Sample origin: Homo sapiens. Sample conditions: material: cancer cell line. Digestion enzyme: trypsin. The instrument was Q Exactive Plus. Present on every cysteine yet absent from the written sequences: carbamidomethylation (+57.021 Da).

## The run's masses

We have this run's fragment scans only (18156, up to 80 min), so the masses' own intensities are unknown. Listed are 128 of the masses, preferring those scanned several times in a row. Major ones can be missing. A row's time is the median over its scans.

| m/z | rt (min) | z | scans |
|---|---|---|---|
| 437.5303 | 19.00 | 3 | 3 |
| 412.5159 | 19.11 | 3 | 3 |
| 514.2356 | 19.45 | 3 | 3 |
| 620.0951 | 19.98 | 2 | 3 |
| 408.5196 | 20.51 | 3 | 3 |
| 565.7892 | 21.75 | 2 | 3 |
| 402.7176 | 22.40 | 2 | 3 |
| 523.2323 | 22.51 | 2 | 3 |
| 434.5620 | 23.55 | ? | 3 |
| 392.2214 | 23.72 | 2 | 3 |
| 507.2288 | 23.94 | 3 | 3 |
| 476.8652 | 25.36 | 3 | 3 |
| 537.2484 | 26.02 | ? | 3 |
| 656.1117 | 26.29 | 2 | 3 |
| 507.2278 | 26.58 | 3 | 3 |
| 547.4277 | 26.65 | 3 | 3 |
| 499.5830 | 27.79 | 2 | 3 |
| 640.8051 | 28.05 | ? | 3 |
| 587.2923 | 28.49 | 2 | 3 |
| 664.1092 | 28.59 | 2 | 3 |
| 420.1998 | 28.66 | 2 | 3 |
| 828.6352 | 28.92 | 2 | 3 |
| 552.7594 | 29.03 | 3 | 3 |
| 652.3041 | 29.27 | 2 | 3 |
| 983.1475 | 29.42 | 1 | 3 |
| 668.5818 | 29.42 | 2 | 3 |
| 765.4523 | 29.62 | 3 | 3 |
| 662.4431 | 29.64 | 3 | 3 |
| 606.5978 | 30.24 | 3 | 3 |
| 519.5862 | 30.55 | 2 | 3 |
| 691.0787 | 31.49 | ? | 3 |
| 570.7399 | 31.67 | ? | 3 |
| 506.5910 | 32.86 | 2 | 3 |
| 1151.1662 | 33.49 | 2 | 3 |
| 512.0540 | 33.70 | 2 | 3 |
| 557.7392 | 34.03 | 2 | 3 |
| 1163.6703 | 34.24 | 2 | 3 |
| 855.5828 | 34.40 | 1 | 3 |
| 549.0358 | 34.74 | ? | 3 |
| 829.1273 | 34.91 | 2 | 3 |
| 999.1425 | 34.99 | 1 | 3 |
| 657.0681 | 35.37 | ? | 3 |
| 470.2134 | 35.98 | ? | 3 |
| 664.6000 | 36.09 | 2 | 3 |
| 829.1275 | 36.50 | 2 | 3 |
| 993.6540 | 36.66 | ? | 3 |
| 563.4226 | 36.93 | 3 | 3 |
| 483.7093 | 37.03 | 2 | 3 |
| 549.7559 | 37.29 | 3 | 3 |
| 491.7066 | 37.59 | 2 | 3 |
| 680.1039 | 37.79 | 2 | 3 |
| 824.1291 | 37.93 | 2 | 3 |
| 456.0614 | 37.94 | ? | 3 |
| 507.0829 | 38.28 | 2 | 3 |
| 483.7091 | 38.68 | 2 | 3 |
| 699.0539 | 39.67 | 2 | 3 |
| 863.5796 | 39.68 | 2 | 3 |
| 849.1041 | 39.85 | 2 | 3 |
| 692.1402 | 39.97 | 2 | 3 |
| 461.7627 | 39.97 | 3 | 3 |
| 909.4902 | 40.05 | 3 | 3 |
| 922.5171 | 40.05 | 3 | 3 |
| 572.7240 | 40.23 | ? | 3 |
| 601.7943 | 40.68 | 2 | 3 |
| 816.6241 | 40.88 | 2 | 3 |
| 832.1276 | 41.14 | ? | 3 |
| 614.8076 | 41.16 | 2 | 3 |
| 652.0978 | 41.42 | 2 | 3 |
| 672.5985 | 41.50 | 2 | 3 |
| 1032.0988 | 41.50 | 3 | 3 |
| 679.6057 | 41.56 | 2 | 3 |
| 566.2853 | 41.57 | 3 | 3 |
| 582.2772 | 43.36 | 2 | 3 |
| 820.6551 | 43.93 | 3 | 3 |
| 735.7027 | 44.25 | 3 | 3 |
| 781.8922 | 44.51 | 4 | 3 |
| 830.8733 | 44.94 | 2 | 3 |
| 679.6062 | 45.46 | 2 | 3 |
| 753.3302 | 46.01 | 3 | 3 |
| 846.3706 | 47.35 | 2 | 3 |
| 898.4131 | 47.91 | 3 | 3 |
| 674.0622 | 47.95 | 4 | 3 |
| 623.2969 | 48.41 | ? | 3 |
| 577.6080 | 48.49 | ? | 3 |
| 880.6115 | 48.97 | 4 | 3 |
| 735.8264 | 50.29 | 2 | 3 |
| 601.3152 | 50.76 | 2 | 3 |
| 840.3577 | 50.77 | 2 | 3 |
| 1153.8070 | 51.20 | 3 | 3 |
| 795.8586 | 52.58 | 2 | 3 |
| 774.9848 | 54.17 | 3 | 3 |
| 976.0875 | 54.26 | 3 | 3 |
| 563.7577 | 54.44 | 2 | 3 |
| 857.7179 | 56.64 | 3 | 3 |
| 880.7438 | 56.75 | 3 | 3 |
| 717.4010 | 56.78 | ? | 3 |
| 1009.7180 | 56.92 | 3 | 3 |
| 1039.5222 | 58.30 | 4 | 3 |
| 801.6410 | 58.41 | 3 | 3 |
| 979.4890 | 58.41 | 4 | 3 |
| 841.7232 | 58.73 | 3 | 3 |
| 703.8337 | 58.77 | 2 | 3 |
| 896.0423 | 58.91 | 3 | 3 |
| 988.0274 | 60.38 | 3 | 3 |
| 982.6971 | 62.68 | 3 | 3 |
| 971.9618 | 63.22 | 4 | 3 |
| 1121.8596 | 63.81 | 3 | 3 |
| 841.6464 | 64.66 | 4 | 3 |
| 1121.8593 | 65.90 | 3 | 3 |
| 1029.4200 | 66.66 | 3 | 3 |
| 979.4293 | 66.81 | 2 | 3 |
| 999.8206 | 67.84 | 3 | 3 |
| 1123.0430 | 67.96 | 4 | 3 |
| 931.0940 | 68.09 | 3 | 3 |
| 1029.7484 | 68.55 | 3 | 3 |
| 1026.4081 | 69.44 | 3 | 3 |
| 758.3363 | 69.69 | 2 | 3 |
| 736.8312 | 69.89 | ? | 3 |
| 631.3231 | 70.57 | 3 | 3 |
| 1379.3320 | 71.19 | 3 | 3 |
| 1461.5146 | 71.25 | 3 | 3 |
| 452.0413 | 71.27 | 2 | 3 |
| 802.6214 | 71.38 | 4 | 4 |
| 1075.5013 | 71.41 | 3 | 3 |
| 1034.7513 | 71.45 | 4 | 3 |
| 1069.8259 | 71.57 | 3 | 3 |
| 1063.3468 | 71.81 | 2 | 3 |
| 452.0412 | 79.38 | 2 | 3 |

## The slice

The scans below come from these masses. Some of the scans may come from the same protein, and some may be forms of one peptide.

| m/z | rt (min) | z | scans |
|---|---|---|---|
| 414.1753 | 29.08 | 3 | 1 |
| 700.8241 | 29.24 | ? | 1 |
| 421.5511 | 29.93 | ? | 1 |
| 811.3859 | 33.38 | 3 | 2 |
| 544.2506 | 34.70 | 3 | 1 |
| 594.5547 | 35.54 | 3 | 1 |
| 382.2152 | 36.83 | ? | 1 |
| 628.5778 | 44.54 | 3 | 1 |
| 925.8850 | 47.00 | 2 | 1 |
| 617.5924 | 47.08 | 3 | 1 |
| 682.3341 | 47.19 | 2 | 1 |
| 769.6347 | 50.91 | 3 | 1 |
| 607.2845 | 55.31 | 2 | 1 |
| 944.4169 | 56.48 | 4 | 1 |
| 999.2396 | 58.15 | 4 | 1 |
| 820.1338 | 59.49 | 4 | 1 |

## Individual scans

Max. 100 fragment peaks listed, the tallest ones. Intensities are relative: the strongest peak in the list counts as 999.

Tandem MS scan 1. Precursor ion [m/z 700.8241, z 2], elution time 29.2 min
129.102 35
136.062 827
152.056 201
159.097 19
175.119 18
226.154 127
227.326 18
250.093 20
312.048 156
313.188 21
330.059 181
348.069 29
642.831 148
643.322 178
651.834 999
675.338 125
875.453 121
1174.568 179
Candidate sequences:
  KPSDSLSVAS[+79.9663]SSR: 0.30
  KPSDSLS[+79.9663]VASSSR: 0.25
  KPSDSLSVASSS[+79.9663]R: 0.25
  KPSDSLSVASS[+79.9663]SR: 0.20
These differ only in where the modification sits.
Protein: Protein FAM83B (FAM83B, Q5T0W9)
Marked peaks (first sequence): 175.12 [y1], 226.15 [b2], 313.19 [b3], 651.83 [precursor-98^2], 675.34 [y7-98], 875.45 [y9-98], 1174.57 [y12-98]

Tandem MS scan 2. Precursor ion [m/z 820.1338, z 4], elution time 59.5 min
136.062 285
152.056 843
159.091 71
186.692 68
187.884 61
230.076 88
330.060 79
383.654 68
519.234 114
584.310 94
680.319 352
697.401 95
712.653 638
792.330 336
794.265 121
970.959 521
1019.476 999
Candidate sequences:
  MPLLELGGETTPPLSTERS[+79.9663]PEAVGSECPSR: 0.40
  MPLLELGGETTPPLS[+79.9663]TERSPEAVGSECPSR: 0.10
  MPLLELGGETTPPLST[+79.9663]ERSPEAVGSECPSR: 0.05
These differ only in where the modification sits.
Protein: Beta/gamma crystallin domain-containing protein 1 (CRYBG1, Q9Y4K1), if the peptide is right
Marked peaks (first sequence): 519.23 [y4], 584.31 [b5], 697.40 [b6], 712.65 [y19^3], 792.33 [y7], 970.96 [y18-98^2]

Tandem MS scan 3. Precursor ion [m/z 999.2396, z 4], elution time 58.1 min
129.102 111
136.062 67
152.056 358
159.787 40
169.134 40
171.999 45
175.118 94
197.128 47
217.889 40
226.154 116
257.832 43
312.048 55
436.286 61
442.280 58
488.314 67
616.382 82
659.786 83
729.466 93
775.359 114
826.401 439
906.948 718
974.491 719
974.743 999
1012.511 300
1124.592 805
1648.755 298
Candidate sequences:
  [-17.0265]-QASASERLPS[+79.9663]VEEAEVPKPLPPASKDEDEDIQSILR: 0.80
  [-17.0265]-QASAS[+79.9663]ERLPSVEEAEVPKPLPPASKDEDEDIQSILR: 0.05
  [-17.0265]-QAS[+79.9663]ASERLPSVEEAEVPKPLPPASKDEDEDIQSILR: 0.05
These differ only in where the modification sits.
Protein: Ladinin-1 (LAD1, O00515)
Marked peaks (first sequence): 169.13 [int. VP-28], 175.12 [y1], 197.13 [int. VP], 226.15 [int. PK], 488.31 [y4], 616.38 [y5], 659.79 [b12^2], 729.47 [y6], 775.36 [b15-98^2], 826.40 [b8], 906.95 [y16^2], 974.74 [precursor-98^4], 1124.59 [y20^2], 1648.76 [b16-98]

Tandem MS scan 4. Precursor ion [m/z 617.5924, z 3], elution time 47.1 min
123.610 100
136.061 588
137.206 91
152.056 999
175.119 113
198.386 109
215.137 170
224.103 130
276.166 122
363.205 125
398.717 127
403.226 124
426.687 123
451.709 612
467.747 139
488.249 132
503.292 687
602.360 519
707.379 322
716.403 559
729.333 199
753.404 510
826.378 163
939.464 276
Candidate sequences: unknown

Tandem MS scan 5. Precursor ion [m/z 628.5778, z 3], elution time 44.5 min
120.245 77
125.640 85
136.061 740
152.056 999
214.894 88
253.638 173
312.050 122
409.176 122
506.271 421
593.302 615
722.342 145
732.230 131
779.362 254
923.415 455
Candidate sequences:
  T[+79.9663]HSTS[+79.9663]SSLGSGESPFSR: 0.20
  T[+79.9663]HSTSS[+79.9663]SLGSGESPFSR: 0.20
  T[+79.9663]HSTSSS[+79.9663]LGSGESPFSR: 0.10
  T[+79.9663]HS[+79.9663]TSSSLGSGESPFSR: 0.05
These differ only in where the modification sits.
Protein: Protein NDRG3 (NDRG3, Q9UGV2), if the peptide is right
Marked peaks (first sequence): 253.64 [y4^2], 409.18 [b4-98], 506.27 [y4], 593.30 [y5], 722.34 [y6], 779.36 [y7], 923.42 [y9]

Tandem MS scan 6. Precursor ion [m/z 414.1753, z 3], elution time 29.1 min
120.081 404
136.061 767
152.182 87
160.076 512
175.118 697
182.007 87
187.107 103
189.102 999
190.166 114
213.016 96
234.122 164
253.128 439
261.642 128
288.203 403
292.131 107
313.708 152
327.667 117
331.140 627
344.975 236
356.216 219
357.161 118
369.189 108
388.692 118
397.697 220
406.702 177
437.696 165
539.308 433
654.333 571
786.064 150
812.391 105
Candidate sequences:
  S[+79.9663]FNGTDNHIR: 0.95
Protein: Protein FAM83B (FAM83B, Q5T0W9)
Marked peaks: 120.08 [Imm-F], 175.12 [y1], 261.64 [y4-17^2], 288.20 [y2], 327.67 [y5^2], 331.14 [b3-98], 369.19 [y6-18^2], 397.70 [y7-18^2], 406.70 [y7^2], 539.31 [y4], 654.33 [y5], 812.39 [y7]

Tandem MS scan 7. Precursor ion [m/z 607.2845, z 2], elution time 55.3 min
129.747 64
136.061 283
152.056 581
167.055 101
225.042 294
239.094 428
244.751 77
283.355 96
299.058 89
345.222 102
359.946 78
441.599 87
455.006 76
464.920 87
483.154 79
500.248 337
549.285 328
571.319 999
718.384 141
Candidate sequences:
  QSIS[+79.9663]FPEGLR: 0.65
  QS[+79.9663]ISFPEGLR: 0.25
These differ only in where the modification sits.
Protein: FERM, ARHGEF and pleckstrin domain-containing protein 2 (FARP2, O94887)
Marked peaks (first sequence): 345.22 [y3], 571.32 [y5], 718.38 [y6]

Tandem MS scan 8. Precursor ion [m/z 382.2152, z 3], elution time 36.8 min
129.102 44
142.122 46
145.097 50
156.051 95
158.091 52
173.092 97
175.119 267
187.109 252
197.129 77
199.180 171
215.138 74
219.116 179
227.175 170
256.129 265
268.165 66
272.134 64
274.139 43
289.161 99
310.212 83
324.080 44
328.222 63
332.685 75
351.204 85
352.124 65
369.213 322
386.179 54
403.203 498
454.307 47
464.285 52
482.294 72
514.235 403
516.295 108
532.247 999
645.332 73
Candidate sequences:
  ILTATIENNR: 0.99
Protein: Keratin, type I cytoskeletal 13 (KRT13, P13646) (or a close relative), a common contaminant
Marked peaks: 145.10 [int. TA-28], 158.09 [y1-17], 173.09 [int. TA], 175.12 [y1], 197.13 [int. LT-18], 199.18 [a2], 215.14 [int. LT], 227.18 [b2], 256.13 [int. TAT-18], 272.13 [y2-17], 274.14 [int. TAT], 289.16 [y2], 310.21 [b3-18], 328.22 [b3], 386.18 [y3-17], 403.20 [y3], 482.29 [b5-18], 514.24 [y4-18], 532.25 [y4], 645.33 [y5]

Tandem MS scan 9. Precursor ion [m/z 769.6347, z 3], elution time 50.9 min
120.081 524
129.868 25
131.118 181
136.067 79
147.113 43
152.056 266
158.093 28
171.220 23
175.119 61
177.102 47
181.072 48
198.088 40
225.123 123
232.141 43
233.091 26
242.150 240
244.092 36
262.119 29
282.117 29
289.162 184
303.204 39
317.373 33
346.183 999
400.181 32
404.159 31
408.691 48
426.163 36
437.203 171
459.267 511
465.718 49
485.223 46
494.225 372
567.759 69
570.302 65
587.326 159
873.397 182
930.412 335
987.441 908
Candidate sequences:
  LQS[+79.9663]SSASYGGGFGGGS[+79.9663]CQLGGGR: 0.30
  LQSS[+79.9663]SASYGGGFGGGS[+79.9663]CQLGGGR: 0.20
  LQSSS[+79.9663]ASYGGGFGGGS[+79.9663]CQLGGGR: 0.20
  LQSSSAS[+79.9663]YGGGFGGGS[+79.9663]CQLGGGR: 0.20
These differ only in where the modification sits.
Protein: Keratin, type I cytoskeletal 13 (KRT13, P13646) (or a close relative), a common contaminant
Marked peaks (first sequence): 120.08 [Imm-F], 158.09 [y1-17], 175.12 [y1], 225.12 [b2-17], 232.14 [y2], 242.15 [b2], 262.12 [int. GGF], 289.16 [y3], 346.18 [y4], 408.69 [y8-98^2], 437.20 [y9-98^2], 459.27 [y5], 465.72 [y10-98^2], 494.23 [y11-98^2], 567.76 [y12-98^2], 570.30 [y6-17], 587.33 [y6], 873.40 [y9-98], 930.41 [y10-98], 987.44 [y11-98]

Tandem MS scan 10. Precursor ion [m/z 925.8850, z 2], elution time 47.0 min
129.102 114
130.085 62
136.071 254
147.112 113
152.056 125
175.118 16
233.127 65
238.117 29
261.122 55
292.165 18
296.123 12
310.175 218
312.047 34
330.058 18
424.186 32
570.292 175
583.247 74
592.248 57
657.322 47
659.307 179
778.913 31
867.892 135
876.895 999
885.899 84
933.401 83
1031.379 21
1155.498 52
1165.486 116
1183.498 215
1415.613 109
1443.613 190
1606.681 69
Candidate sequences:
  [-17.0265]-QSPAS[+79.9663]PERDYSPYYK: 0.90
  [-17.0265]-QS[+79.9663]PASPERDYSPYYK: 0.05
These differ only in where the modification sits.
Protein: Keratin, type I cytoskeletal 13 (KRT13, P13646) (or a close relative), a common contaminant
Marked peaks (first sequence): 129.10 [y1-18], 130.09 [y1-17], 147.11 [y1], 233.13 [int. PY-28], 261.12 [int. PY], 292.17 [y2-18], 296.12 [b3], 310.18 [y2], 424.19 [int. PYY], 570.29 [y4], 592.25 [b11-98^2], 657.32 [y5], 659.31 [y10^2], 876.90 [precursor-98^2], 933.40 [b9-98], 1031.38 [b9], 1183.50 [b11-98], 1443.61 [b13-98], 1606.68 [b14-98]

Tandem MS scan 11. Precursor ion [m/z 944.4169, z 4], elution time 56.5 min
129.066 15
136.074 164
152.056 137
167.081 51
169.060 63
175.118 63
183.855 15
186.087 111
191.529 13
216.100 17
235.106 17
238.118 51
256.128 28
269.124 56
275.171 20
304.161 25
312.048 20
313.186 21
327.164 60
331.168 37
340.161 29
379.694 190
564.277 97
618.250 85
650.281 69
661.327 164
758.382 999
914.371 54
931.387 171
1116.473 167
Candidate sequences:
  GQPGNAYDGAGQPSAAYLSMSQGAVANANST[+79.9663]PPPYER: 0.25
  GQPGNAYDGAGQPSAAYLSMSQGAVANANS[+79.9663]TPPPYER: 0.20
  GQPGNAYDGAGQPSAAYLS[+79.9663]MSQGAVANANSTPPPYER: 0.10
  GQPGNAYDGAGQPSAAYLSMS[+79.9663]QGAVANANSTPPPYER: 0.10
These differ only in where the modification sits.
Protein: RNA-binding protein 14 (RBM14, Q96PK6), if the peptide is right
Marked peaks (first sequence): 129.07 [int. GA], 136.07 [Imm-Y], 169.06 [b2-17], 175.12 [y1], 186.09 [b2], 235.11 [int. AY], 238.12 [int. PSA-18], 256.13 [int. PSA], 269.12 [int. PGN], 304.16 [y2], 327.16 [int. PSAA], 331.17 [y5^2], 340.16 [b4], 379.69 [y6^2], 564.28 [y4], 618.25 [int. PGNAYD], 661.33 [y5], 758.38 [y6], 931.39 [b10], 1116.47 [b12]

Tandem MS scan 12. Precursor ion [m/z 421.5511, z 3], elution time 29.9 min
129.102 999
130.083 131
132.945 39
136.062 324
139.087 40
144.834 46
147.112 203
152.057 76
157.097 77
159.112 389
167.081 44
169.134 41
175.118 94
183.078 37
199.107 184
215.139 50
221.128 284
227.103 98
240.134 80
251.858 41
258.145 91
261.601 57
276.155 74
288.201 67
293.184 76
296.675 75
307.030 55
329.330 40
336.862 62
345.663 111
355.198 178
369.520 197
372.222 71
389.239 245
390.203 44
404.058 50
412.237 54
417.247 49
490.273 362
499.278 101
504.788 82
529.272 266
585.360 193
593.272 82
Candidate sequences:
  GVPEKS[+79.9663]PVLEK: 0.99
Protein: Ladinin-1 (LAD1, O00515)
Marked peaks: 129.10 [a2], 139.09 [b2-18], 147.11 [y1], 157.10 [b2], 258.15 [y2-18], 276.16 [y2], 293.18 [y5^2], 355.20 [int. PEK], 369.52 [y9^3], 389.24 [y3], 504.79 [y9-98^2], 585.36 [y5]

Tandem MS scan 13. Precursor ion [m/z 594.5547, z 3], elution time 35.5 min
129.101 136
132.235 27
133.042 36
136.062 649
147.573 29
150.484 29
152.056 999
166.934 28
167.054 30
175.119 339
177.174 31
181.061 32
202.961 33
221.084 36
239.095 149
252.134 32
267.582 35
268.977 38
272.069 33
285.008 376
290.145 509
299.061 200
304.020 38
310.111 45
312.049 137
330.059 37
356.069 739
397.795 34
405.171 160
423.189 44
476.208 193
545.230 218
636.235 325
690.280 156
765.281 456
Candidate sequences:
  KS[+79.9663]DT[+79.9663]NEWNKNDDR: 0.90
Protein: Ankycorbin (RAI14, Q9P0K7)
Marked peaks: 175.12 [y1], 290.15 [y2], 405.17 [y3]

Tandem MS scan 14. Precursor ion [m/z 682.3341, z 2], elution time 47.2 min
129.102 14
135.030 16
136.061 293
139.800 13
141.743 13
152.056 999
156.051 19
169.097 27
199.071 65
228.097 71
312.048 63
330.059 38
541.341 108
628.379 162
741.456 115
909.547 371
Candidate sequences:
  TGS[+79.9663]EPALSPAVVR: 0.50
  T[+79.9663]GSEPALSPAVVR: 0.40
These differ only in where the modification sits.
Protein: Breast cancer anti-estrogen resistance protein 3 (BCAR3, O75815)
Marked peaks (first sequence): 228.10 [b3-98], 541.34 [y5], 628.38 [y6], 741.46 [y7], 909.55 [y9]

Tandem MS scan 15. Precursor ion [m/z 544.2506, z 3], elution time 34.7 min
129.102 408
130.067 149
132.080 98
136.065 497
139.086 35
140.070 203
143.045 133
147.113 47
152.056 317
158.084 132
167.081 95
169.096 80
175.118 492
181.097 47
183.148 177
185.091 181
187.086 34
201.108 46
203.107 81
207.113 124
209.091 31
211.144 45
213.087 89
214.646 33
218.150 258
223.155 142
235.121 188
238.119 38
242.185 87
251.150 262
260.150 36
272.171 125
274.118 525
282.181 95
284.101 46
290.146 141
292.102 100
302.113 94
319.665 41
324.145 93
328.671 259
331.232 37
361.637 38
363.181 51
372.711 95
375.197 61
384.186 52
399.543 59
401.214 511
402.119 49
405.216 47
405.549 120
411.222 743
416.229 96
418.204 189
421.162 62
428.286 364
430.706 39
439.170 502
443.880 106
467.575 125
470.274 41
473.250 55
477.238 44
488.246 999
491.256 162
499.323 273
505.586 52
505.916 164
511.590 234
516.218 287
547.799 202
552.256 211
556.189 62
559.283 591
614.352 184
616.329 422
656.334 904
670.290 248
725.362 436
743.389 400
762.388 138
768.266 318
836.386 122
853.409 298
Candidate sequences:
  DWHLKQS[+79.9663]PASPER: 0.99
Protein: Keratin, type I cytoskeletal 13 (KRT13, P13646) (or a close relative), a common contaminant
Marked peaks: 167.08 [int. SP-18], 169.10 [int. PA], 175.12 [y1], 185.09 [int. SP], 201.11 [y3^2], 223.16 [int. HL-28], 242.19 [int. LK], 251.15 [int. HL], 274.12 [a2], 284.10 [b2-18], 302.11 [b2], 319.67 [y6-18^2], 324.15 [int. WH], 328.67 [y6^2], 363.18 [y7-98^2], 384.19 [y3-17], 401.21 [y3], 421.16 [b3-18], 439.17 [b3], 443.88 [y11^3], 488.25 [y4], 491.26 [y9-98^2], 511.59 [precursor-98^3], 547.80 [y10-98^2], 552.26 [b4], 559.28 [y5], 616.33 [y11-98^2], 656.33 [y6], 725.36 [y7-98], 853.41 [y8-98]

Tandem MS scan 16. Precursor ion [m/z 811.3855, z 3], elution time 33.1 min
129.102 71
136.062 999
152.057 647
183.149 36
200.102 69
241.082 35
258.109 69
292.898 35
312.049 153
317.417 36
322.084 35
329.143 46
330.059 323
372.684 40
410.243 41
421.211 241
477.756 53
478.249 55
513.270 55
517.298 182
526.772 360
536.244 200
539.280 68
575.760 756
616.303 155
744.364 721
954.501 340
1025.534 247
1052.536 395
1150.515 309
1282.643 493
Candidate sequences:
  RATASEQPLAQEPPASGGS[+79.9663]PATTK: 0.70
  RATASEQPLAQEPPAS[+79.9663]GGSPATTK: 0.20
These differ only in where the modification sits.
Protein: Ladinin-1 (LAD1, O00515)
Marked peaks (first sequence): 129.10 [y1-18], 200.10 [int. AQ], 258.11 [int. EQ], 329.14 [int. AQE], 372.68 [b7^2], 421.21 [b8^2], 477.76 [b9^2], 478.25 [y11-98^2], 513.27 [b10^2], 517.30 [y5], 526.77 [y12-98^2], 539.28 [int. PLAQE], 575.76 [y12^2], 616.30 [b6], 744.36 [b7], 954.50 [b9], 1025.53 [b10], 1052.54 [y12-98], 1150.52 [y12], 1282.64 [b12]

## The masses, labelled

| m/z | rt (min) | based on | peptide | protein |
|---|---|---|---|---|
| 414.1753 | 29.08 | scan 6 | S[+79.9663]FNGTDNHIR | FAM83B |
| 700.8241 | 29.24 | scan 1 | KPSDSLSVAS[+79.9663]SSR (site uncertain) | FAM83B |
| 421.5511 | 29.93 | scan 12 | GVPEKS[+79.9663]PVLEK | LAD1 |
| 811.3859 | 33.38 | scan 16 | RATASEQPLAQEPPASGGS[+79.9663]PATTK (site uncertain) | LAD1 |
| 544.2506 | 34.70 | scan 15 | DWHLKQS[+79.9663]PASPER | KRT13 (or a close relative), a contaminant |
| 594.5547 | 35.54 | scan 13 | KS[+79.9663]DT[+79.9663]NEWNKNDDR | RAI14 |
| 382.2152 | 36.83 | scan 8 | ILTATIENNR | KRT13 (or a close relative), a contaminant |
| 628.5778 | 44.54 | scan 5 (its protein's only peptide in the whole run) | T[+79.9663]HSTS[+79.9663]SSLGSGESPFSR (only a guess) | NDRG3, if the peptide is right (rests on one peptide) |
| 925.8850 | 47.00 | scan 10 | [-17.0265]-QSPAS[+79.9663]PERDYSPYYK (site uncertain) | KRT13 (or a close relative), a contaminant |
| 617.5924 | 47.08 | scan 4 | unknown | - |
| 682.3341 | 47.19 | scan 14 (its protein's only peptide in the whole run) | TGS[+79.9663]EPALSPAVVR (site uncertain) | BCAR3 (rests on one peptide) |
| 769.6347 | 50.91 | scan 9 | LQS[+79.9663]SSASYGGGFGGGS[+79.9663]CQLGGGR (site uncertain) | KRT13 (or a close relative), a contaminant |
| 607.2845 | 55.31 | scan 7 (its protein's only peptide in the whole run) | QSIS[+79.9663]FPEGLR (site uncertain) | FARP2 (rests on one peptide) |
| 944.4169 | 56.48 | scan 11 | GQPGNAYDGAGQPSAAYLSMSQGAVANANST[+79.9663]PPPYER (only a guess) | RBM14, if the peptide is right |
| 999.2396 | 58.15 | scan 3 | [-17.0265]-QASASERLPS[+79.9663]VEEAEVPKPLPPASKDEDEDIQSILR (site uncertain) | LAD1 |
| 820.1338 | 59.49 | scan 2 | MPLLELGGETTPPLSTERS[+79.9663]PEAVGSECPSR (only a guess) | CRYBG1, if the peptide is right |

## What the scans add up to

- Scans 1 and 6: 2 peptides of Protein FAM83B (FAM83B, Q5T0W9). These scans cover residues 418-430 and 466-475 of its 1011 residues.
- Scans 3, 12 and 16: 3 peptides of Ladinin-1 (LAD1, O00515). These scans cover residues 55-90, 172-182 and 283-306 of its 517 residues.
- Scans 8, 9, 10 and 15: 4 peptides of Keratin, type I cytoskeletal 13 (KRT13, P13646), a common contaminant. These scans cover residues 5-27, 138-157 and 166-175 of its 458 residues.